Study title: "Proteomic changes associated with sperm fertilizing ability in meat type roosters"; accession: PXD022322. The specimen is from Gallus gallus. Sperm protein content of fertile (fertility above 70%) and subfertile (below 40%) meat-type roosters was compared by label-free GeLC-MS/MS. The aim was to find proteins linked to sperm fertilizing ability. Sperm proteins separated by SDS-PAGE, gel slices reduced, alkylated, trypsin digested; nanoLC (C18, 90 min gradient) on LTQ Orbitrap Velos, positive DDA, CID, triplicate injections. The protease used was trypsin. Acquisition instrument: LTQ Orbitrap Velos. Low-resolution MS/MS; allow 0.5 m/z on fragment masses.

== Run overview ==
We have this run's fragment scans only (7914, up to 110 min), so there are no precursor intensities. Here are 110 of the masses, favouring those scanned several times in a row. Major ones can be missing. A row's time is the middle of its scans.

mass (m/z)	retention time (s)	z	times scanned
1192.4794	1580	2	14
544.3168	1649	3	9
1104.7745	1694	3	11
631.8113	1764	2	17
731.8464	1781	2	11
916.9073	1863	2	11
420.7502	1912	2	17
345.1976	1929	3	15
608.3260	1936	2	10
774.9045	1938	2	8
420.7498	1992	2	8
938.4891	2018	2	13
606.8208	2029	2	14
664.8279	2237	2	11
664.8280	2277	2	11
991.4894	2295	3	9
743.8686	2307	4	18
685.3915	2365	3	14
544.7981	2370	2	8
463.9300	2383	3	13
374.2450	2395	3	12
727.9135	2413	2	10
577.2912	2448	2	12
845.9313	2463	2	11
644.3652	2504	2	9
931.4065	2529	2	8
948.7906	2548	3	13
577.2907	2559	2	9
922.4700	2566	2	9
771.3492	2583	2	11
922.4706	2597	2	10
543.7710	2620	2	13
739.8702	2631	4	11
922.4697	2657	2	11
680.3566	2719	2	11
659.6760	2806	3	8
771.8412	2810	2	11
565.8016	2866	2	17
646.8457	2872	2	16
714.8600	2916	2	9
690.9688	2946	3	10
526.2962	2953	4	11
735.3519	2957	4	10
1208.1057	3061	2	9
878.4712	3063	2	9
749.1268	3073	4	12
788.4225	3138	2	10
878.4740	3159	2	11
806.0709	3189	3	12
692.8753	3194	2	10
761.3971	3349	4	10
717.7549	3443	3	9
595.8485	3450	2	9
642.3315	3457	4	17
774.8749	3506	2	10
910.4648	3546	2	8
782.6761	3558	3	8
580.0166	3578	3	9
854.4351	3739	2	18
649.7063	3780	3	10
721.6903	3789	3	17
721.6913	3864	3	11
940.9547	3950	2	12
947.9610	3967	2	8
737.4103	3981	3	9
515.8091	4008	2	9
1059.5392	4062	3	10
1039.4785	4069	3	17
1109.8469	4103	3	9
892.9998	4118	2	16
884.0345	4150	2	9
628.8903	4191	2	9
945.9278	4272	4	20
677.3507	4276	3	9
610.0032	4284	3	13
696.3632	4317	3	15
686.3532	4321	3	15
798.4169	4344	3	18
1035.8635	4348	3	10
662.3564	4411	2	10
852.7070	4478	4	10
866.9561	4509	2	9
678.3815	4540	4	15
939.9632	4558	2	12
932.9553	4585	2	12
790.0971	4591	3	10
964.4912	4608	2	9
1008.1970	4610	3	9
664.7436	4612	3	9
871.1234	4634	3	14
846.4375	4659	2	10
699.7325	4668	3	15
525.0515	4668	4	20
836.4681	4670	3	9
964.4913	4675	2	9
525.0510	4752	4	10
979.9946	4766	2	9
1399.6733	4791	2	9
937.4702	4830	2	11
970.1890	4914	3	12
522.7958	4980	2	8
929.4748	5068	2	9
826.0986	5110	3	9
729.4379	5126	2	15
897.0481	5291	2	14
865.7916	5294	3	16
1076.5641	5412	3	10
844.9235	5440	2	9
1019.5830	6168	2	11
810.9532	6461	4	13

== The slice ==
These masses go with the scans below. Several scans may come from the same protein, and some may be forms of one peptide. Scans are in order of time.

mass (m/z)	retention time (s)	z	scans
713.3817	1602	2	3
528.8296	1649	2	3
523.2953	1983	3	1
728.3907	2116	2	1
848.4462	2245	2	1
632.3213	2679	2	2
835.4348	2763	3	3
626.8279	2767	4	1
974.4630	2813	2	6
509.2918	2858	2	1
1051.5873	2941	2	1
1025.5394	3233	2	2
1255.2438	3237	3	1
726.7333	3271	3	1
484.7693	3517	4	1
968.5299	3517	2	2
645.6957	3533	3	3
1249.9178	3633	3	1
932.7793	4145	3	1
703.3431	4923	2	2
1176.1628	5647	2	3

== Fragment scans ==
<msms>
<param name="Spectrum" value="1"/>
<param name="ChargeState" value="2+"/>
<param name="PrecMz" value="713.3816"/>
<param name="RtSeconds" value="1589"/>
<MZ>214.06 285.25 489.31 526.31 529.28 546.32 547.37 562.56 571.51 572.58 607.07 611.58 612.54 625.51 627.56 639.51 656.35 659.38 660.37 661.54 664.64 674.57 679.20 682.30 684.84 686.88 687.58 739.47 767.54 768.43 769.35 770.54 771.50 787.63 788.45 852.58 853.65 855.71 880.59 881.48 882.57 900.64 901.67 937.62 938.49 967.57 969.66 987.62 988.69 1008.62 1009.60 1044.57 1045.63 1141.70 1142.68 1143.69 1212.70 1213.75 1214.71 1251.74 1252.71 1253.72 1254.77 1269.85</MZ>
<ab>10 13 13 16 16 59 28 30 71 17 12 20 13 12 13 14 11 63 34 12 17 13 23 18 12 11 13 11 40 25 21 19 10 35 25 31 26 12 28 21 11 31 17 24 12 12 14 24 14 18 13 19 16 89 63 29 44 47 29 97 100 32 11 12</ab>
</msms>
Putative IDs: none found

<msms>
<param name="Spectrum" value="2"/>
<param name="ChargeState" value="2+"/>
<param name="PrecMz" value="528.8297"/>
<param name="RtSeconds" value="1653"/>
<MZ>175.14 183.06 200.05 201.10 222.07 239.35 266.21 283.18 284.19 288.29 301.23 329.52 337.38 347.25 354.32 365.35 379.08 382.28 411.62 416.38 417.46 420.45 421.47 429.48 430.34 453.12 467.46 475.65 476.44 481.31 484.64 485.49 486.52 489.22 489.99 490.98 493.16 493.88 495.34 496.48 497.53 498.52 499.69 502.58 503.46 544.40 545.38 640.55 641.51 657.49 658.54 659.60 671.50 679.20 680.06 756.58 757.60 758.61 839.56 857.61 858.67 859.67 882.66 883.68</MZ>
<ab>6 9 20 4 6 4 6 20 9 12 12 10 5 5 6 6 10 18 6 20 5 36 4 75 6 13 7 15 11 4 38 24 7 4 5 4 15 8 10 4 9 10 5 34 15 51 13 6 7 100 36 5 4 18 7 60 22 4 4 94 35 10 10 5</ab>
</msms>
Putative IDs: {"AQTVLQKLR": "99%"}
From: Solute carrier family 2, facilitated glucose transporter member 3 (SLC2A3, P28568)
Annotation:
| m/z | ion |
|---|---|
| 657.49 | y(5) |
| 857.61 | y(7) |
| 429.48 | y(7)(2+) |
| 756.58 | y(6) |
| 544.40 | y(4) |
| 658.54 | y(5) M+1 |
| 858.67 | y(7) M+1 |
| 757.60 | y(6) M+1 |
| 283.18 | b(3)-18 |
| 200.05 | b(2) |
| 416.38 | y(3) |
| 382.28 | b(4)-18 |
| 545.38 | y(4) M+1 |
| 288.29 | y(2) |
| 301.23 | b(3) |
| 329.52 | y(5)(2+) |
| 495.34 | b(5)-18 |
| 379.08 | y(6)(2+) |
| 882.66 | b(8) |
| 183.06 | b(2)-17 |
| 641.51 | b(6) |
| 175.14 | y(1) |
| 640.55 | y(5)-17 |
| 883.68 | b(8) M+1 |
| 417.46 | y(3) M+1 |
| 839.56 | y(7)-18 |

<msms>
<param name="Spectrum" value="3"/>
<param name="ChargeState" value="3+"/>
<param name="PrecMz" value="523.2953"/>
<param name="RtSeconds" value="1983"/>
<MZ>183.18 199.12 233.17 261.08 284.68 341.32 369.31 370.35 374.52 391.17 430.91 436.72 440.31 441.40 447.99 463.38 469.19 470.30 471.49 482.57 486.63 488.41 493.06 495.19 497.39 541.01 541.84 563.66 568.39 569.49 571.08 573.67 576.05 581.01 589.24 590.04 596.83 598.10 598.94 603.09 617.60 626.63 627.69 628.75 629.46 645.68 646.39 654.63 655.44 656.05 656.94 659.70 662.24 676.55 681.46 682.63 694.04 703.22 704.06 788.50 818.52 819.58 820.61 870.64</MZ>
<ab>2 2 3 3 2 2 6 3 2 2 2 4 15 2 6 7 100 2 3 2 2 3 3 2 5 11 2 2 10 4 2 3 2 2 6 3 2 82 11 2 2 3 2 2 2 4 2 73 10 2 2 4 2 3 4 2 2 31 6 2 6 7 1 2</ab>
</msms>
Putative IDs: {"YPINSVNVLKAHGR": "99%"}
From: T-complex protein 1 subunit alpha (TCP1, Q5ZMG9)
Annotation:
| m/z | ion |
|---|---|
| 469.19 | y(13)(3+) |
| 598.10 | y(11)(2+) |
| 654.63 | y(12)(2+) |
| 703.22 | y(13)(2+) |
| 440.31 | y(4) |
| 541.01 | y(10)(2+) |
| 568.39 | y(5) |
| 447.99 | y(8)(2+) |
| 369.31 | y(3) |
| 497.39 | y(9)(2+) |
| 681.46 | y(6) |
| 569.49 | y(5) M+1 |
| 233.17 | a(2) |
| 441.40 | y(4) M+1 |
| 682.63 | y(6) M+1 |
| 788.50 | b(7) |

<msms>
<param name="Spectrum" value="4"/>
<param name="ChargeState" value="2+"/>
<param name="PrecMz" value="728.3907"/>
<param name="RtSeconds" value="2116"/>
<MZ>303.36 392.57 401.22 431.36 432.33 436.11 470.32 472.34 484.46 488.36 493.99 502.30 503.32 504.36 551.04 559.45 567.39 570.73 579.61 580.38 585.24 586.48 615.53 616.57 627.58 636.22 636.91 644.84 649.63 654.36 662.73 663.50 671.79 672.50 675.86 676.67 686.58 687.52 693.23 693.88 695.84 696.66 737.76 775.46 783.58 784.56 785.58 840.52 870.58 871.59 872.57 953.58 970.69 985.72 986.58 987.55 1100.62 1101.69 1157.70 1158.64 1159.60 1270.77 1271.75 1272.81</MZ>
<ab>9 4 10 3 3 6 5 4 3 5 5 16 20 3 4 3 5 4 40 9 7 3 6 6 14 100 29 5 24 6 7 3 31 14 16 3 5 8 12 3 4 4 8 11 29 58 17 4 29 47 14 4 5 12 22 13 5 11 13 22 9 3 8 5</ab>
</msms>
Putative IDs: {"AGEDPLSVLAAGTVR": "45%", "none of these": "55%"}
From: Sulfhydryl oxidase (QSOX2, A0A8V1AD29), if the peptide is right
Annotation:
| m/z | ion |
|---|---|
| 986.58 | y(10) |
| 503.32 | y(5) |
| 987.55 | y(10) M+1 |
| 693.23 | y(14)(2+) |
| 687.52 | y(7) |
| 493.99 | y(10)(2+) |
| 470.32 | b(5) |
| 953.58 | b(10) |
| 432.33 | y(4) |
| 504.36 | y(5) M+1 |

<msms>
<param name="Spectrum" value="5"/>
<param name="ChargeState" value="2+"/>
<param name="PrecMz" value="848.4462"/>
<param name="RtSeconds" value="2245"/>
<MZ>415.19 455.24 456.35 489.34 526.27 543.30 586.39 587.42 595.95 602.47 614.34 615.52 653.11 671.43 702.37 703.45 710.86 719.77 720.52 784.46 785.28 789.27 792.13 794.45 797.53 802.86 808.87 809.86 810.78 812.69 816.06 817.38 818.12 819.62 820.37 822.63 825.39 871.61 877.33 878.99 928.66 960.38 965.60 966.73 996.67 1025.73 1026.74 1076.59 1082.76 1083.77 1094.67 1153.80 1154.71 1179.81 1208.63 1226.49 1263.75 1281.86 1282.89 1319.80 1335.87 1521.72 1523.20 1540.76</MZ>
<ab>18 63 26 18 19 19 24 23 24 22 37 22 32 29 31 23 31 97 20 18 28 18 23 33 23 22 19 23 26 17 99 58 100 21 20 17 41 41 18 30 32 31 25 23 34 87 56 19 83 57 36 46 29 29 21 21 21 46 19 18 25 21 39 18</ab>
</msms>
Putative IDs: {"[Acetyl]-SERGAAGPGPATIQVSR": "99%"}
From: palmitoyl-CoA hydrolase (ACOT7, A0A8V0Z2X9)
Annotation:
| m/z | ion |
|---|---|
| 719.77 | y(15)(2+) |
| 1025.73 | y(10) |
| 1082.76 | y(11) |
| 455.24 | b(4)-17 |
| 1083.77 | y(11) M+1 |
| 1026.74 | y(10) M+1 |
| 1281.86 | y(14) |
| 1153.80 | y(12) |
| 871.61 | y(8) |
| 825.39 | b(9) |
| 614.34 | b(6) |
| 1094.67 | b(12) |
| 928.66 | y(9) |
| 671.43 | b(7) |
| 1154.71 | y(12) M+1 |
| 456.35 | b(4)-17 M+1 |
| 965.60 | a(11) |
| 1335.87 | b(14) |
| 586.39 | a(6) |
| 797.53 | a(9) |
| 602.47 | y(5) |
| 526.27 | b(5)-17 |
| 1282.89 | y(14) M+1 |
| 543.30 | b(5) |
| 1076.59 | b(12)-18 |
| 415.19 | b(3) |
| 489.34 | y(4) |

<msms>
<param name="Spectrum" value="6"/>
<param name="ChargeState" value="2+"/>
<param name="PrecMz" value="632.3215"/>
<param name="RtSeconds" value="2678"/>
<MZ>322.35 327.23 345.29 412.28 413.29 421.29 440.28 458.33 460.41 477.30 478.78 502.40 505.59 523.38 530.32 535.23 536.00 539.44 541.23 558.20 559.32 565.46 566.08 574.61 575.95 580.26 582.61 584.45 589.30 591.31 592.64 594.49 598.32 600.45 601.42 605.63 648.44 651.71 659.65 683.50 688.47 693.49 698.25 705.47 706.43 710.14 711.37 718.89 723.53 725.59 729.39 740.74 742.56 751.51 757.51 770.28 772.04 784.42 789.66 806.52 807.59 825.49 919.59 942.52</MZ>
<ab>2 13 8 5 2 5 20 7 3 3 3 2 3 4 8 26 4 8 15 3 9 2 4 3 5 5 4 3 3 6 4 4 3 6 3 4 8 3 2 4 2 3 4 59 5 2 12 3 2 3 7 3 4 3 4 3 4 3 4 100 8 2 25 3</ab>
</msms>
Putative IDs: {"DAGTITGLNVM[Oxidation]R": "99%"}
From: Heat shock 70 kDa protein (P08106)
Annotation:
| m/z | ion |
|---|---|
| 806.52 | y(7) |
| 705.47 | y(6) |
| 535.23 | y(4) |
| 919.59 | y(8) |
| 440.28 | b(5)-18 |
| 541.23 | b(6)-18 |
| 327.23 | b(4)-18 |
| 711.37 | b(8)-18 |
| 559.32 | b(6) |
| 345.29 | b(4) |
| 648.44 | y(5) |
| 807.59 | y(7) M+1 |
| 729.39 | b(8) |
| 458.33 | b(5) |
| 421.29 | y(3) |
| 706.43 | y(6) M+1 |
| 598.32 | b(7)-18 |
| 942.52 | b(10) |
| 322.35 | y(2) |
| 825.49 | b(9)-18 |
| 688.47 | y(6)-17 |

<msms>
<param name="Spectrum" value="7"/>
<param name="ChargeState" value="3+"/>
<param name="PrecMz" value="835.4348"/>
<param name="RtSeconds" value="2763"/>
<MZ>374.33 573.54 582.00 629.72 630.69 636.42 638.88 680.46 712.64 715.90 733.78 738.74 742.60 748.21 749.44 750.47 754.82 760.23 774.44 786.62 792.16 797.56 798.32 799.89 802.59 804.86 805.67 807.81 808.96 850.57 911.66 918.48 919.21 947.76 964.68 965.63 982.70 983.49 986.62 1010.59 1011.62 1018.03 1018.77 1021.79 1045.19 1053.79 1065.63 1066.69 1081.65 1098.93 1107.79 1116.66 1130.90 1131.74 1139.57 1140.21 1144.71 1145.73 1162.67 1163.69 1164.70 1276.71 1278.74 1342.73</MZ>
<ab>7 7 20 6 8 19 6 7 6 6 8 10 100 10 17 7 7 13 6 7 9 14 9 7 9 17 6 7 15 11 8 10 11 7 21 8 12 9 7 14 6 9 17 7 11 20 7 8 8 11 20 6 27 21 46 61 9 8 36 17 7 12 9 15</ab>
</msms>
Putative IDs: {"LIGDAAKNQVAM[Oxidation]NPTNTIFDAKR": "99%"}
From: Heat shock 70 kDa protein (P08106)
Annotation:
| m/z | ion |
|---|---|
| 1139.57 | y(21)(2+) |
| 1162.67 | y(10) |
| 964.68 | y(8) |
| 582.00 | y(10)(2+) |
| 1053.79 | y(19)(2+) |
| 636.42 | y(5) |
| 749.44 | y(6) |
| 1163.69 | y(10) M+1 |
| 1342.73 | b(13) |
| 1010.59 | b(10) |
| 797.56 | y(14)(2+) |
| 760.23 | y(21)(3+) |
| 1276.71 | y(11) |
| 982.70 | y(17)(2+) |
| 850.57 | y(7) |
| 918.48 | y(16)(2+) |
| 748.21 | y(13)(2+) |
| 1144.71 | y(10)-18 |
| 1018.03 | y(18)(2+) |
| 911.66 | b(9) |
| 965.63 | y(8) M+1 |
| 1081.65 | b(11) |
| 1065.63 | y(9) |
| 374.33 | y(3) |
| 750.47 | y(6) M+1 |
| 1011.62 | b(10) M+1 |
| 638.88 | y(11)(2+) |
| 712.64 | y(12)(2+) |

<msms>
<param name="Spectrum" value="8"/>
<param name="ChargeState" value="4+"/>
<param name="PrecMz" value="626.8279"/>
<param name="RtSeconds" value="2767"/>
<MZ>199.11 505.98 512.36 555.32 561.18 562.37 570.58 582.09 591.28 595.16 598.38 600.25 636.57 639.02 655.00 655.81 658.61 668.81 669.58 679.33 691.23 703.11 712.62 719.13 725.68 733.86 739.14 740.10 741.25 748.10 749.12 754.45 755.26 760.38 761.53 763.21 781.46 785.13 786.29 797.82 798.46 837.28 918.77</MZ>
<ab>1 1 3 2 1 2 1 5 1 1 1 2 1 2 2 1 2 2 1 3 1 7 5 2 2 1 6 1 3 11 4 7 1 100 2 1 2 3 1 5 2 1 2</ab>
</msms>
Same neutral mass as scan 7, in a different charge state and at about the same time. The peaks in common include scan 7's y(10)(2+), y(11)(2+), y(12)(2+), y(13)(2+), y(16)(2+) and y(21)(3+).
Putative IDs: {"LIGDAAKNQVAM[Oxidation]NPTNTIFDAKR": "99%"}
From: Heat shock 70 kDa protein (P08106)
Annotation:
| m/z | ion |
|---|---|
| 760.38 | y(21)(3+) |
| 748.10 | y(13)(2+) |
| 712.62 | y(12)(2+) |
| 582.09 | y(10)(2+) |
| 679.33 | y(18)(3+) |
| 741.25 | y(20)(3+) |
| 918.77 | y(16)(2+) |
| 639.02 | y(11)(2+) |

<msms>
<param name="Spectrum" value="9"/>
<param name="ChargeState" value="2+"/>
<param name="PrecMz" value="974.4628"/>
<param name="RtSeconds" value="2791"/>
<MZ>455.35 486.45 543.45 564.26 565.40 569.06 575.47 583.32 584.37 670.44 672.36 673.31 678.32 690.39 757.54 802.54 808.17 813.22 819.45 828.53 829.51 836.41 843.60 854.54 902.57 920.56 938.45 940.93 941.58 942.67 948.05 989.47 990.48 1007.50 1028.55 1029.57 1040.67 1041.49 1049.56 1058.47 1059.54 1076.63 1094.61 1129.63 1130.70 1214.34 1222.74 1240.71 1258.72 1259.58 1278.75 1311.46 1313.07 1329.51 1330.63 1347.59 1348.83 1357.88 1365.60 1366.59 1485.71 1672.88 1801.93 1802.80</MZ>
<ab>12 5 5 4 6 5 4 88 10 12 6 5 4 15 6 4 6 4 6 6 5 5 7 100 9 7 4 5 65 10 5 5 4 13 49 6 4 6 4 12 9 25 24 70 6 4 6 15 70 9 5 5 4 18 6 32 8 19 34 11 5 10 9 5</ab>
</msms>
Putative IDs: {"GFEEQVETSSPSSPPIEK": "99%"}
From: Solute carrier family 2, facilitated glucose transporter member 3 (SLC2A3, P28568)
Annotation:
| m/z | ion |
|---|---|
| 854.54 | y(8) |
| 583.32 | y(5) |
| 1129.63 | y(11) |
| 1258.72 | y(12) |
| 941.58 | y(9) |
| 1028.55 | y(10) |
| 1365.60 | b(13) |
| 1347.59 | b(13)-18 |
| 1076.63 | b(10)-18 |
| 1094.61 | b(10) |
| 1357.88 | y(13) |
| 1240.71 | y(12)-18 |
| 690.39 | b(6) |
| 1007.50 | b(9) |
| 670.44 | y(6) |
| 1366.59 | b(13) M+1 |
| 942.67 | y(9) M+1 |
| 584.37 | y(5) M+1 |
| 1672.88 | b(16) |
| 902.57 | b(8)-18 |
| 1259.58 | y(12) M+1 |
| 1801.93 | b(17) |
| 920.56 | b(8) |
| 672.36 | b(6)-18 |
| 757.54 | y(7) |
| 819.45 | b(7) |
| 808.17 | y(15)(2+) |
| 1029.57 | y(10) M+1 |
| 1130.70 | y(11) M+1 |
| 1802.80 | b(17) M+1 |
| 1278.75 | b(12) |
| 1485.71 | y(14) |
| 486.45 | y(4) |
| 989.47 | b(9)-18 |
| 802.54 | b(7)-17 |

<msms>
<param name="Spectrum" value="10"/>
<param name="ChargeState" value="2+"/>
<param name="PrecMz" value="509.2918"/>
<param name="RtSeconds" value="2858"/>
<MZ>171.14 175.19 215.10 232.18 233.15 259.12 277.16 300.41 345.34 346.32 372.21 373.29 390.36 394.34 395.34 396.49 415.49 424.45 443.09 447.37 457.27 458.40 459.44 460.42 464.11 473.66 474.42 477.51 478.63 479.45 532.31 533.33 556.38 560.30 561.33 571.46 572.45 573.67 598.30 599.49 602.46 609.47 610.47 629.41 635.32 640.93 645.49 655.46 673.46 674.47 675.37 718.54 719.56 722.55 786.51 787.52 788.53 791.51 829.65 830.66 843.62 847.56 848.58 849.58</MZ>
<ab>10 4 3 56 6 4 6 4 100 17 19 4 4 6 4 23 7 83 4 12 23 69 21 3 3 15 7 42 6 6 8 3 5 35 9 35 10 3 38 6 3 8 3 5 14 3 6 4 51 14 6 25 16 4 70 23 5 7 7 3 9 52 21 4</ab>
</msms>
Putative IDs: {"AVEM[Oxidation]LIIGR": "99%"}
From: Solute carrier family 2, facilitated glucose transporter member 3 (SLC2A3, P28568)
Annotation:
| m/z | ion |
|---|---|
| 345.34 | y(3) |
| 424.45 | y(7)(2+) |
| 786.51 | b(7) |
| 458.40 | y(4) |
| 232.18 | y(2) |
| 847.56 | y(7) |
| 673.46 | b(6) |
| 571.46 | y(5) |
| 560.30 | b(5) |
| 718.54 | y(6) |
| 787.52 | b(7) M+1 |
| 459.44 | y(4) M+1 |
| 848.58 | y(7) M+1 |
| 674.47 | b(6) M+1 |
| 447.37 | b(4) |
| 572.45 | y(5) M+1 |
| 171.14 | b(2) |
| 843.62 | b(8) |
| 561.33 | b(5) M+1 |
| 645.49 | a(6) |
| 175.19 | y(1) |
| 655.46 | b(6)-18 |

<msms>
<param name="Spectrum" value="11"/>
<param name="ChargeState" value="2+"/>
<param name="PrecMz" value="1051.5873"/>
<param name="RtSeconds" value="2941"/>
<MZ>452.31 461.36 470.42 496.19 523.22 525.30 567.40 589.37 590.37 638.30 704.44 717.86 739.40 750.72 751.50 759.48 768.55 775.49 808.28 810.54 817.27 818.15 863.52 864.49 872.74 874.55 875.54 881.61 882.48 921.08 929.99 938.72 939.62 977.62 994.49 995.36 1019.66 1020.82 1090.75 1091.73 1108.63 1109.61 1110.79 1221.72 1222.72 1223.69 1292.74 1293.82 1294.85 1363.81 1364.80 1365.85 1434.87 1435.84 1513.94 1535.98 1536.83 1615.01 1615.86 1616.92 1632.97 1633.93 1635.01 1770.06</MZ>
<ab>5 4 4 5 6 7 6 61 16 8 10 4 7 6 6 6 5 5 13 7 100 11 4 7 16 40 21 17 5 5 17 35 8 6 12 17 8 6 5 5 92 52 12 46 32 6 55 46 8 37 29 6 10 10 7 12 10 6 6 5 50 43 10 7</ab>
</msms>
Putative IDs: {"IINEPTAAAIAYGLDKKGTR": "99%"}
From: Heat shock 70 kDa protein (P08106)
Annotation:
| m/z | ion |
|---|---|
| 817.27 | y(16)(2+) |
| 1108.63 | y(10) |
| 589.37 | y(5) |
| 1292.74 | y(12) |
| 1109.61 | y(10) M+1 |
| 1632.97 | y(16) |
| 1221.72 | y(11) |
| 1293.82 | y(12) M+1 |
| 1633.93 | y(16) M+1 |
| 874.55 | y(8) |
| 1363.81 | y(13) |
| 938.72 | y(18)(2+) |
| 1222.72 | y(11) M+1 |
| 1364.80 | y(13) M+1 |
| 875.54 | y(8) M+1 |
| 881.61 | b(9) or y(17)(2+) |
| 995.36 | y(19)(2+) |
| 929.99 | y(18)-18(2+) or y(18)-17(2+) |
| 872.74 | y(17)-18(2+) |
| 590.37 | y(5) M+1 |
| 994.49 | b(10) |
| 1535.98 | y(15) |
| 1536.83 | y(15) M+1 |
| 1435.84 | y(14) M+1 |
| 1434.87 | y(14) |
| 704.44 | y(6) |
| 1019.66 | y(9)-18 |
| 1770.06 | b(17) |
| 1513.94 | b(15) |
| 739.40 | b(7) |
| 864.49 | b(9)-17 |
| 810.54 | b(8) |
| 1615.01 | y(16)-18 |
| 759.48 | y(15)-18(2+) |
| 567.40 | b(5) |
| 1020.82 | y(9)-18 M+1 |
| 977.62 | b(10)-17 |
| 1090.75 | y(10)-18 |
| 768.55 | y(15)(2+) |
| 452.31 | b(4)-18 |
| 470.42 | b(4) |
| 863.52 | b(9)-18 |
| 461.36 | y(4) |
| 717.86 | y(14)(2+) |

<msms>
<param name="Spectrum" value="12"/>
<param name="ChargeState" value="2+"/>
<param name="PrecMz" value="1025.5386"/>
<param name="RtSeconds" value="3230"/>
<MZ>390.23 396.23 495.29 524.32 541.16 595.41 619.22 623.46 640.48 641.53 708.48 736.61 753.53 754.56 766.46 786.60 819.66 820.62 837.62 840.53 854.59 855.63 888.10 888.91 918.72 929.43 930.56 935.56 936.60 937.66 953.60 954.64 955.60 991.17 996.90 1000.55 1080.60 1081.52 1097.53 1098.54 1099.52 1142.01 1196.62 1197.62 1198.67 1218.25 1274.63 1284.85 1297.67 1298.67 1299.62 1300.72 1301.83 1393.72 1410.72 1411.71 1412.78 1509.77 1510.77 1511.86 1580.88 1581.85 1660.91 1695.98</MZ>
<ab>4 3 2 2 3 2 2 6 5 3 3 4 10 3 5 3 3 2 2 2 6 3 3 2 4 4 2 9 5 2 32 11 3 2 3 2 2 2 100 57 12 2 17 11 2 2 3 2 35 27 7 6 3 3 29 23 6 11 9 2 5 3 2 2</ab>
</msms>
Putative IDs: {"KVQNAVITVPAYFNDSQR": "99%"}
From: a variant or close relative of Heat shock 70 kDa protein (P08106)
Annotation:
| m/z | ion |
|---|---|
| 1097.53 | y(9) |
| 1098.54 | y(9) M+1 |
| 1297.67 | y(11) |
| 953.60 | b(9) |
| 1410.72 | y(12) |
| 1298.67 | y(11) M+1 |
| 1411.71 | y(12) M+1 |
| 1196.62 | y(10) |
| 1509.77 | y(13) |
| 1197.62 | y(10) M+1 |
| 954.64 | b(9) M+1 |
| 753.53 | b(7) |
| 1510.77 | y(13) M+1 |
| 935.56 | b(9)-18 |
| 854.59 | b(8) |
| 623.46 | b(6)-17 |
| 640.48 | b(6) |
| 766.46 | y(6) |
| 1580.88 | y(14) |
| 929.43 | y(7) |
| 390.23 | y(3) |
| 736.61 | b(7)-17 |
| 754.56 | b(7) M+1 |
| 855.63 | b(8) M+1 |
| 641.53 | b(6) M+1 |
| 1581.85 | y(14) M+1 |
| 1393.72 | y(12)-17 |
| 837.62 | b(8)-17 |
| 930.56 | y(7) M+1 |
| 1000.55 | y(8) |
| 1080.60 | y(9)-17 |
| 619.22 | y(5) |
| 1284.85 | b(12) |
| 524.32 | b(5)-17 |
| 1660.91 | b(15) |

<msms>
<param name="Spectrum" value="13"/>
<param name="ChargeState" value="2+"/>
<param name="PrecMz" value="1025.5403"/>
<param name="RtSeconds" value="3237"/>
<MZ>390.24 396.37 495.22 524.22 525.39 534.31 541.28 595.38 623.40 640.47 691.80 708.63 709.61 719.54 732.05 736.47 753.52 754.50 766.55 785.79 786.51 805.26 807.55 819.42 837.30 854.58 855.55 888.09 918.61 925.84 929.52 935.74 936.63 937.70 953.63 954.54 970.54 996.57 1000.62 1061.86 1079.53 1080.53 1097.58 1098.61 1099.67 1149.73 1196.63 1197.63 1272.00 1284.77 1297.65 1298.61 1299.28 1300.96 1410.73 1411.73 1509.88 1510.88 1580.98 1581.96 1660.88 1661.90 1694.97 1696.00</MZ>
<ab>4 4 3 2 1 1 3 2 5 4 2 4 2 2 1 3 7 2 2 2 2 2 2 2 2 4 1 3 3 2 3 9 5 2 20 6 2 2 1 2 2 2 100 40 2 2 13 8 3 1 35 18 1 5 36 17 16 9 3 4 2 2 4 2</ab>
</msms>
The same precursor as scan 12 and at about the same time. The peaks in common include scan 12's y(6), y(7), y(9), y(10), y(11), y(12), y(13) and y(14).
Putative IDs: {"KVQNAVITVPAYFNDSQR": "99%"}
From: a variant or close relative of Heat shock 70 kDa protein (P08106)
Annotation:
| m/z | ion |
|---|---|
| 1097.58 | y(9) |
| 1098.61 | y(9) M+1 |
| 1410.73 | y(12) |
| 1297.65 | y(11) |
| 953.63 | b(9) |
| 1298.61 | y(11) M+1 |
| 1411.73 | y(12) M+1 |
| 1509.88 | y(13) |
| 1196.63 | y(10) |
| 1510.88 | y(13) M+1 |
| 935.74 | b(9)-18 |
| 1197.63 | y(10) M+1 |
| 753.52 | b(7) |
| 954.54 | b(9) M+1 |
| 623.40 | b(6)-17 |
| 640.47 | b(6) |
| 1694.97 | y(15) |
| 854.58 | b(8) |
| 390.24 | y(3) |
| 1581.96 | y(14) M+1 |
| 736.47 | b(7)-17 |
| 1580.98 | y(14) |
| 541.28 | b(5) |
| 929.52 | y(7) |
| 1660.88 | b(15) |
| 524.22 | b(5)-17 |
| 766.55 | y(6) |
| 1696.00 | y(15) M+1 |
| 1080.53 | y(9)-17 |
| 754.50 | b(7) M+1 |
| 1661.90 | b(15) M+1 |
| 1079.53 | y(9)-18 |
| 1284.77 | b(12) |
| 855.55 | b(8) M+1 |

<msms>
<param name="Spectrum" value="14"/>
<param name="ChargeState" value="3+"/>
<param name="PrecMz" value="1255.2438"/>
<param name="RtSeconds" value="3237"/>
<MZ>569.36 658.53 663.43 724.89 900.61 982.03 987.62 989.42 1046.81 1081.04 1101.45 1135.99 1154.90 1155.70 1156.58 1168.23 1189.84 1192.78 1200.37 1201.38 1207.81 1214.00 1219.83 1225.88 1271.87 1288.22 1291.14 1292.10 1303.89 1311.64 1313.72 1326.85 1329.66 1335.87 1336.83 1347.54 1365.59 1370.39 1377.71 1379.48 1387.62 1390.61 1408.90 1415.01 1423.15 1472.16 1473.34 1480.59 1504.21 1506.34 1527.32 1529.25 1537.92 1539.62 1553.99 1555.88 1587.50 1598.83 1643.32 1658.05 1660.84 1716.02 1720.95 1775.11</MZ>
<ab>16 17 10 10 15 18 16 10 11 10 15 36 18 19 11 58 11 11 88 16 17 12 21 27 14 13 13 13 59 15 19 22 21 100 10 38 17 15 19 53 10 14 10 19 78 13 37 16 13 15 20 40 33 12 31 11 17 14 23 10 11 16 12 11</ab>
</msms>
Putative IDs: {"GFEEQVETSSPSSPPIEKNPM[Oxidation]VEM[Oxidation]NSIEPDKEVA": "90%"}
From: Solute carrier family 2, facilitated glucose transporter member 3 (SLC2A3, P28568)
Annotation:
| m/z | ion |
|---|---|
| 1335.87 | y(24)(2+) |
| 1200.37 | y(21)(2+) |
| 1423.15 | y(26)(2+) |
| 1379.48 | y(25)(2+) |
| 1347.54 | b(13)-18 |
| 1473.34 | y(27)(2+) |
| 1135.99 | b(21)-18(2+) or b(21)-17(2+) |
| 1537.92 | y(28)(2+) |
| 1553.99 | b(28)(2+) |
| 1225.88 | b(33)(3+) |
| 1377.71 | y(12) |
| 982.03 | y(17)(2+) |
| 1587.50 | y(29)(2+) |
| 658.53 | y(6) |
| 1365.59 | b(13) |
| 987.62 | y(9) |
| 1716.02 | y(31)(2+) |
| 1101.45 | y(10) |
| 900.61 | y(8) |
| 1720.95 | y(15) |
| 1046.81 | y(18)(2+) |
| 1192.78 | b(32)(3+) |
| 989.42 | b(9)-18 |

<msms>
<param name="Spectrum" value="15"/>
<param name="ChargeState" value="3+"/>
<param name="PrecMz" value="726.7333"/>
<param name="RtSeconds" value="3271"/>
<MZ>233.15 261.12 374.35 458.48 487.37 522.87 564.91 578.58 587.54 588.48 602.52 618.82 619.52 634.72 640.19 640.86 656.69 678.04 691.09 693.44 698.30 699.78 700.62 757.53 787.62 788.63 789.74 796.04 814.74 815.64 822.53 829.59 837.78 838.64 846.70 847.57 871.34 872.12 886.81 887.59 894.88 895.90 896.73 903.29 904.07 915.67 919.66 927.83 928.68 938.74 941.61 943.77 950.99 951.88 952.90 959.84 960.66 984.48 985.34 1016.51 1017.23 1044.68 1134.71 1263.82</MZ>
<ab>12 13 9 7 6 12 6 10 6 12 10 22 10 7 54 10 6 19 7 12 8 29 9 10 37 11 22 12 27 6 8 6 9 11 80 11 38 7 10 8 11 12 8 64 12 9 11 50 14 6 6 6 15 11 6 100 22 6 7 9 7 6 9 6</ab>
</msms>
Putative IDs: {"FLLINKM[Oxidation]EEEKAQTVLQK": "99%"}
From: Solute carrier family 2, facilitated glucose transporter member 3 (SLC2A3, P28568)
Annotation:
| m/z | ion |
|---|---|
| 959.84 | y(16)(2+) |
| 846.70 | y(14)(2+) or b(14)(2+) |
| 903.29 | y(15)(2+) |
| 640.19 | y(16)(3+) |
| 787.62 | y(7) |
| 789.74 | y(13)(2+) |
| 261.12 | b(2) |
| 895.90 | b(15)(2+) |
| 588.48 | y(5) |
| 233.15 | a(2) |
| 522.87 | y(9)(2+) |
| 796.04 | b(13)(2+) |
| 788.63 | y(7) M+1 |
| 602.52 | y(15)(3+) |
| 578.58 | y(10)-18(2+) |
| 374.35 | b(3) |
| 915.67 | y(8) |
| 1134.71 | b(9) |
| 837.78 | b(14)-18(2+) or y(14)-18(2+) |
| 1016.51 | y(17)(2+) or b(17)(2+) |
| 458.48 | y(8)(2+) |
| 943.77 | b(16)-18(2+) |
| 1044.68 | y(9) |
| 1263.82 | b(10) |
| 587.54 | y(10)(2+) |

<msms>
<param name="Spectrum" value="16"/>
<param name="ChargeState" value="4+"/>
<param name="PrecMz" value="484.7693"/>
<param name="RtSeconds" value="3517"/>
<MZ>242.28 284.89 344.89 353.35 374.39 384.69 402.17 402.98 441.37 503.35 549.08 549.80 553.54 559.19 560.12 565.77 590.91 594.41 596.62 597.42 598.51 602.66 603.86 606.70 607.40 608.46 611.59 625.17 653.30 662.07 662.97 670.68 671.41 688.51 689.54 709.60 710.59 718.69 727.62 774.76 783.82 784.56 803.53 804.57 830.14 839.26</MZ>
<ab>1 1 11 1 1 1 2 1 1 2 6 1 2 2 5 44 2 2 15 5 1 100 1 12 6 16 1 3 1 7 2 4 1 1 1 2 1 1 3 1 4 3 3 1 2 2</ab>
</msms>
Putative IDs: {"IQKLLQDFFN[Deamidated]GKELNK": "98%"}
From: Heat shock cognate 71 kDa protein (HSPA8, O73885) (or a close relative)
Annotation:
| m/z | ion |
|---|---|
| 602.66 | y(15)-18(3+) |
| 565.77 | y(14)(3+) |
| 608.46 | y(15)(3+) |
| 596.62 | b(5) |
| 606.70 | y(10)(2+) |
| 344.89 | y(6)(2+) |
| 662.07 | y(11)-18(2+) |
| 727.62 | y(12)(2+) |
| 803.53 | y(7) |
| 625.17 | b(10)(2+) |
| 503.35 | y(4) |
| 804.57 | y(7) M+1 |

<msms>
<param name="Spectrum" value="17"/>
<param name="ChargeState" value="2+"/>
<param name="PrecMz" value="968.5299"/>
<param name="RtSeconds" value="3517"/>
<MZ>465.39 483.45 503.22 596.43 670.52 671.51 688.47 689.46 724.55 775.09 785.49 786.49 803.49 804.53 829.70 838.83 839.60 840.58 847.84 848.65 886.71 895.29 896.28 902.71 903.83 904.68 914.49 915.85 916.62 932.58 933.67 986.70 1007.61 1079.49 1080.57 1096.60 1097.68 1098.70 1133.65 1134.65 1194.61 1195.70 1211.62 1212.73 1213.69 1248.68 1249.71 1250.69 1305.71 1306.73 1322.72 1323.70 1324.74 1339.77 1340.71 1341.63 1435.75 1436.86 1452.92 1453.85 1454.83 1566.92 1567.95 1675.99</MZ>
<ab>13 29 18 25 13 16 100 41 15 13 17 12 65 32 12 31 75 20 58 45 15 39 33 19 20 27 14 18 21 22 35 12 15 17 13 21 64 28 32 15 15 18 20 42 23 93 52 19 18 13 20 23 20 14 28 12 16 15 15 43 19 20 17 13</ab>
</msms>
The same neutral mass as scan 16, in a different charge state and at about the same time. Recurring here: that scan's b(5), y(4) and y(7).
Putative IDs: {"IQKLLQDFFN[Deamidated]GKELNK": "99%"}
From: Heat shock cognate 71 kDa protein (HSPA8, O73885) (or a close relative)
Annotation:
| m/z | ion |
|---|---|
| 688.47 | y(6) |
| 1248.68 | b(10) |
| 839.60 | b(7) |
| 803.49 | y(7) |
| 1097.68 | y(9) |
| 847.84 | y(14)(2+) |
| 1249.71 | b(10) M+1 |
| 1453.85 | y(12) |
| 1212.73 | y(10) |
| 689.46 | y(6) M+1 |
| 1133.65 | b(9) |
| 804.53 | y(7) M+1 |
| 483.45 | b(4) |
| 1098.70 | y(9) M+1 |
| 1340.71 | y(11) |
| 596.43 | b(5) |
| 1213.69 | y(10) M+1 |
| 1323.70 | y(11)-17 |
| 932.58 | y(8)-18 |
| 1322.72 | y(11)-18 |
| 840.58 | b(7) M+1 |
| 1566.92 | y(13) |
| 1324.74 | y(11)-17 M+1 |
| 1454.83 | y(12) M+1 |
| 1305.71 | b(11) |
| 503.22 | y(4) |
| 785.49 | y(7)-18 |
| 1567.95 | y(13) M+1 |
| 1435.75 | y(12)-18 |
| 1194.61 | y(10)-18 |
| 1134.65 | b(9) M+1 |
| 724.55 | b(6) |
| 1436.86 | y(12)-18 M+1 |
| 465.39 | b(4)-18 |
| 1306.73 | b(11) M+1 |
| 1675.99 | b(14) |
| 1341.63 | y(11) M+1 |
| 986.70 | b(8) |

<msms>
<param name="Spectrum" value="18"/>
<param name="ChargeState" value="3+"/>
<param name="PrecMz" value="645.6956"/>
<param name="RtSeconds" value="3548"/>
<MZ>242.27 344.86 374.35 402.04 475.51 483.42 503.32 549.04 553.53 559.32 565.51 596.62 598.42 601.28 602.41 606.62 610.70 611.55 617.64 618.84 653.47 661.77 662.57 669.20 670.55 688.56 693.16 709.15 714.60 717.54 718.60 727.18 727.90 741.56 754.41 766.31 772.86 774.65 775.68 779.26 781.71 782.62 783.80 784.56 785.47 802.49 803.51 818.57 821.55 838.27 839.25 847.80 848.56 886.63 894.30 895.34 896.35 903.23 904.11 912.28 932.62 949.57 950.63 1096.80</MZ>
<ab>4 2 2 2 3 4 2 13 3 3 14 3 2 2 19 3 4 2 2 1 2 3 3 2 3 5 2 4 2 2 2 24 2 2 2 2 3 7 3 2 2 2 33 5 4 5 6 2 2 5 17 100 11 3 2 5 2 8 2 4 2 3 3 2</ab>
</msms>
Relative to scan 17, this peptide measures about 0.98 Da lighter. Shared peaks include scan 17's b(4), b(5), y(4), y(6) and y(14)(2+).
Putative IDs: {"IQKLLQDFFNGKELNK": "99%"}
From: Heat shock cognate 71 kDa protein (HSPA8, O73885) (or a close relative)
Annotation:
| m/z | ion |
|---|---|
| 847.80 | y(14)(2+) |
| 783.80 | y(13)(2+) |
| 727.18 | y(12)(2+) |
| 602.41 | y(15)-18(3+) or y(15)-17(3+) |
| 839.25 | y(14)-17(2+) |
| 565.51 | y(14)(3+) |
| 549.04 | y(9)(2+) |
| 903.23 | y(15)-17(2+) |
| 802.49 | y(7) |
| 838.27 | b(14)(2+) |
| 688.56 | y(6) |
| 483.42 | b(4) |
| 949.57 | y(8) |
| 596.62 | b(5) |
| 606.62 | y(10)(2+) |
| 475.51 | y(8)(2+) |
| 374.35 | y(3) |
| 503.32 | y(4) |
| 781.71 | b(13)(2+) |

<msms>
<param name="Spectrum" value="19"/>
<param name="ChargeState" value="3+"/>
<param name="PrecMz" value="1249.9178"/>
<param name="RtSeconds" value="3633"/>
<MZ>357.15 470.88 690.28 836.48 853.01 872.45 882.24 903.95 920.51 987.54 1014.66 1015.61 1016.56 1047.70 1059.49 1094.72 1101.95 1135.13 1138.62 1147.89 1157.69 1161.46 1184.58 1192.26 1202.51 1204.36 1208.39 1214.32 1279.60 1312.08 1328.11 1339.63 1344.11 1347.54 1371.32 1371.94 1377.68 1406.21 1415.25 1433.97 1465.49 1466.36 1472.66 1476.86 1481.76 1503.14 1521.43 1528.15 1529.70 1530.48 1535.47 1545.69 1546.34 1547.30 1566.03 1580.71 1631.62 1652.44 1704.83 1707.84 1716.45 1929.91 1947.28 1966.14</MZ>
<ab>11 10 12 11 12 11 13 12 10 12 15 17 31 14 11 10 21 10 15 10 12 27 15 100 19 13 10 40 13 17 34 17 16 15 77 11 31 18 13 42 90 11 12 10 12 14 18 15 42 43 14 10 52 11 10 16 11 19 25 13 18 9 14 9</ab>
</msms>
Compared with scan 14, the neutral mass is about 15.98 Da lighter. Recurring here: scan 14's y(9) and y(12). Shifted by that mass, divided by the ion's charge: that scan's b(28)(2+) to 1545.69, y(15) to 1704.83, y(21)(2+) to 1192.26, y(24)(2+) to 1328.11, y(25)(2+) to 1371.32.
Putative IDs: {"GFEEQVETSSPSSPPIEKNPMVEM[Oxidation]NSIEPDKEVA": "85%", "none of these": "15%"}
From: Solute carrier family 2, facilitated glucose transporter member 3 (SLC2A3, P28568)
Annotation:
| m/z | ion |
|---|---|
| 1192.26 | y(21)(2+) |
| 1465.49 | y(27)(2+) |
| 1371.32 | y(25)(2+) |
| 1529.70 | y(28)(2+) |
| 1328.11 | y(24)(2+) |
| 1377.68 | y(12) |
| 1704.83 | y(15) |
| 1347.54 | b(13)-18 |
| 1279.60 | y(23)(2+) |
| 1707.84 | y(31)(2+) |
| 987.54 | y(9) |
| 853.01 | y(15)(2+) |
| 690.28 | b(6) |
| 1476.86 | y(13) |
| 920.51 | b(8) |
| 1545.69 | b(28)(2+) |
| 1929.91 | b(18) |

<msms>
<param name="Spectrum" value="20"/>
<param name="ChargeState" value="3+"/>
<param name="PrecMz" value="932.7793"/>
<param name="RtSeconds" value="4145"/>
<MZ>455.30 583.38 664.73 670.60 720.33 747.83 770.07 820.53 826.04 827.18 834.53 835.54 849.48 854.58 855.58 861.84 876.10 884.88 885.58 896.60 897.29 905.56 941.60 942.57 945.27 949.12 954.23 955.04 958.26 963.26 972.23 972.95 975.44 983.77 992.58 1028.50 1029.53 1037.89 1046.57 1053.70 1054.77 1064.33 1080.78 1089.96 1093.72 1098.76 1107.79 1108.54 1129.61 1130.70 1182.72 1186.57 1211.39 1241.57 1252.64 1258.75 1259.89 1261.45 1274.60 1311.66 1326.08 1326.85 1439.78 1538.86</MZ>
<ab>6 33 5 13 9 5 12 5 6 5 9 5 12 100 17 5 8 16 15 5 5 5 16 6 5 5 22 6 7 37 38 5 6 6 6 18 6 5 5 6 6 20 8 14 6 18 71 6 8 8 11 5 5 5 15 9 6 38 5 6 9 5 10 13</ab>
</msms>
Relative to scan 9, the neutral mass is about 848.41 Da heavier. The peaks in common include scan 9's y(5), y(8), y(9), y(10), y(11) and y(12). Moved by the same mass: that scan's b(6) to 1538.86 (b(13) here).
Putative IDs: {"TFEDISRGFEEQVETSSPSSPPIEK": "99%"}
From: Solute carrier family 2, facilitated glucose transporter member 3 (SLC2A3, P28568)
Annotation:
| m/z | ion |
|---|---|
| 854.58 | y(8) |
| 1107.79 | b(20)(2+) |
| 1261.45 | b(23)(2+) |
| 972.23 | b(17)(2+) |
| 963.26 | b(17)-18(2+) |
| 583.38 | y(5) |
| 1064.33 | b(19)(2+) |
| 1028.50 | y(10) |
| 1098.76 | b(20)-18(2+) |
| 855.58 | y(8) M+1 |
| 941.60 | y(9) |
| 884.88 | b(15)(2+) |
| 670.60 | y(6) or y(13)-18(2+) |
| 1538.86 | b(13) |
| 849.48 | b(7) |
| 770.07 | b(13)(2+) |
| 1182.72 | b(10) |
| 1439.78 | b(12) |
| 720.33 | b(12)(2+) |
| 1258.75 | y(12) |
| 834.53 | b(14)(2+) |
| 1326.08 | b(24)(2+) |
| 1129.61 | y(11) |
| 876.10 | b(15)-18(2+) |
| 942.57 | y(9) M+1 |
| 1311.66 | b(11) |
| 1053.70 | b(9) |
| 1029.53 | y(10) M+1 |
| 1259.89 | y(12) M+1 |

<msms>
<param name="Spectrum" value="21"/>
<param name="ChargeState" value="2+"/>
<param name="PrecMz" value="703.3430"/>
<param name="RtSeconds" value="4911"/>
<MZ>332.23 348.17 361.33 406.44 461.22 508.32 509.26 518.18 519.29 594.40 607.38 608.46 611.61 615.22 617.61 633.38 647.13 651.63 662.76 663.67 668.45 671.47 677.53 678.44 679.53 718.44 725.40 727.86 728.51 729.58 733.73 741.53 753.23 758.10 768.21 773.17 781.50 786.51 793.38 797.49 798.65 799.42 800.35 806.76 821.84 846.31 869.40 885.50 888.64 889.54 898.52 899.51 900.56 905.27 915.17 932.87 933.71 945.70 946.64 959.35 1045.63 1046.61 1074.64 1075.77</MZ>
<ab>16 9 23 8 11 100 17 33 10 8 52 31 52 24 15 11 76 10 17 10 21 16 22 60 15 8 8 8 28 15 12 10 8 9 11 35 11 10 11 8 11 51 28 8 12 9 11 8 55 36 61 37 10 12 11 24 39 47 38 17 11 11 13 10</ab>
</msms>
Putative IDs: {"[Acetyl]-AAM[Oxidation]EGPLAVFGER": "99%"}
From: T-complex protein 1 subunit alpha (TCP1, Q5ZMG9)
Annotation:
| m/z | ion |
|---|---|
| 508.32 | y(4) |
| 647.13 | y(12)(2+) |
| 898.52 | b(9) |
| 678.44 | y(6) |
| 888.64 | y(8) |
| 611.61 | y(11)(2+) |
| 607.38 | y(5) |
| 799.42 | b(8) |
| 945.70 | y(9) |
| 899.51 | b(9) M+1 |
| 889.54 | y(8) M+1 |
| 518.18 | b(5) |
| 800.35 | b(8) M+1 |
| 728.51 | b(7) |
| 615.22 | b(6) |
| 361.33 | y(3) |
| 509.26 | y(4) M+1 |
| 332.23 | b(3) |
| 729.58 | b(7) M+1 |
| 679.53 | y(6) M+1 |
| 1074.64 | y(10) |
| 461.22 | b(4) |
| 781.50 | b(8)-18 |
| 1045.63 | b(10) |
| 519.29 | b(5) M+1 |
| 1075.77 | y(10) M+1 |

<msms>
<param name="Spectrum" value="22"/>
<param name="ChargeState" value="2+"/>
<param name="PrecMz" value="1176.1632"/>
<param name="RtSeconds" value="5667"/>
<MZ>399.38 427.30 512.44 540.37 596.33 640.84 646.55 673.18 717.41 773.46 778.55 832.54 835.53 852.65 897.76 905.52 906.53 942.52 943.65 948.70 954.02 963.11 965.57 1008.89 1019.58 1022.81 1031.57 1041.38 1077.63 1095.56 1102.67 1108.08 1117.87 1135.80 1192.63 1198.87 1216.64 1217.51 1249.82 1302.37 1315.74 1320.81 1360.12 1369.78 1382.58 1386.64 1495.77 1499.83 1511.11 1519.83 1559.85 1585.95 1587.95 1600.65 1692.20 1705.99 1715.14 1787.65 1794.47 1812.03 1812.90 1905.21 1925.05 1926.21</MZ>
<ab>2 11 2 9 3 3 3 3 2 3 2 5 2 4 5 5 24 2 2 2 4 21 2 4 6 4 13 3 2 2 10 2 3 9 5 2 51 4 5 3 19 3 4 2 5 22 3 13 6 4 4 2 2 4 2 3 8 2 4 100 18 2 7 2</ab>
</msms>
Putative IDs: {"SLLIIPNTLAVNAAQDATDLVAK": "99%"}
From: T-complex protein 1 subunit alpha (TCP1, Q5ZMG9)
Annotation:
| m/z | ion |
|---|---|
| 1812.03 | y(18) |
| 1216.64 | y(12) |
| 906.53 | y(18)(2+) |
| 1386.64 | y(14) |
| 963.11 | y(19)(2+) |
| 1315.74 | y(13) |
| 1812.90 | y(18) M+1 |
| 1031.57 | y(10) |
| 1499.83 | y(15) |
| 427.30 | b(4) |
| 1102.67 | y(11) |
| 1135.80 | b(11) |
| 540.37 | b(5) |
| 1925.05 | y(19) |
| 832.54 | y(8) |
| 1249.82 | b(12) |
| 1519.83 | b(15) |
| 852.65 | b(8) |
| 1217.51 | y(12) M+1 |
| 1705.99 | b(17) |
| 1117.87 | b(11)-18 |
| 1320.81 | b(13) |
| 646.55 | y(6) |
| 948.70 | b(9)-17 |
| 942.52 | y(9)-18 |
| 835.53 | b(8)-17 |
| 717.41 | y(7) |
| 399.38 | a(4) |
| 512.44 | a(5) |
| 1926.21 | y(19) M+1 |
| 965.57 | b(9) |
| 1369.78 | y(14)-17 |

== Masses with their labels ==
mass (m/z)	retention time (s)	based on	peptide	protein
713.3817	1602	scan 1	unassigned	-
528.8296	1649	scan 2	AQTVLQKLR	SLC2A3
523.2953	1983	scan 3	YPINSVNVLKAHGR	TCP1
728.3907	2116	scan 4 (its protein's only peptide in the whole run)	AGEDPLSVLAAGTVR (only a guess)	QSOX2, if the peptide is right (rests on one peptide)
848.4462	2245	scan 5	[Acetyl]-SERGAAGPGPATIQVSR	ACOT7
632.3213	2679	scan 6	DAGTITGLNVM[Oxidation]R	Heat shock 70 kDa protein (P08106)
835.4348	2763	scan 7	LIGDAAKNQVAM[Oxidation]NPTNTIFDAKR	Heat shock 70 kDa protein (P08106)
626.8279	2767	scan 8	LIGDAAKNQVAM[Oxidation]NPTNTIFDAKR	Heat shock 70 kDa protein (P08106)
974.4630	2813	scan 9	GFEEQVETSSPSSPPIEK	SLC2A3
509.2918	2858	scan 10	AVEM[Oxidation]LIIGR	SLC2A3
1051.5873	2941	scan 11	IINEPTAAAIAYGLDKKGTR	Heat shock 70 kDa protein (P08106)
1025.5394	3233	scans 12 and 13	KVQNAVITVPAYFNDSQR	a variant or close relative of Heat shock 70 kDa protein (P08106)
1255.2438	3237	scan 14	GFEEQVETSSPSSPPIEKNPM[Oxidation]VEM[Oxidation]NSIEPDKEVA	SLC2A3
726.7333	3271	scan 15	FLLINKM[Oxidation]EEEKAQTVLQK	SLC2A3
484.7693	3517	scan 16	IQKLLQDFFN[Deamidated]GKELNK	HSPA8 (or a close relative)
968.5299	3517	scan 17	IQKLLQDFFN[Deamidated]GKELNK	HSPA8 (or a close relative)
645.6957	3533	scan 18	IQKLLQDFFNGKELNK	HSPA8 (or a close relative)
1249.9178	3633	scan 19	GFEEQVETSSPSSPPIEKNPMVEM[Oxidation]NSIEPDKEVA	SLC2A3
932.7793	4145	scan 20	TFEDISRGFEEQVETSSPSSPPIEK	SLC2A3
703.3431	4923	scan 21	[Acetyl]-AAM[Oxidation]EGPLAVFGER	TCP1
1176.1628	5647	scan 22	SLLIIPNTLAVNAAQDATDLVAK	TCP1

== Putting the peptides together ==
- Scans 2, 9, 10, 14, 15, 19 and 20: 6 peptides of Solute carrier family 2, facilitated glucose transporter member 3 (SLC2A3, P28568). These scans cover residues 117-125, 212-231 and 456-496 of its 496 residues.
- Scans 3, 21 and 22: 3 peptides of T-complex protein 1 subunit alpha (TCP1, Q5ZMG9). These scans cover residues 2-14, 193-206 and 447-469 of its 558 residues.
- Scans 6, 7, 8, 11, 12 and 13: 4 peptides of Heat shock 70 kDa protein (P08106) or of its close relatives.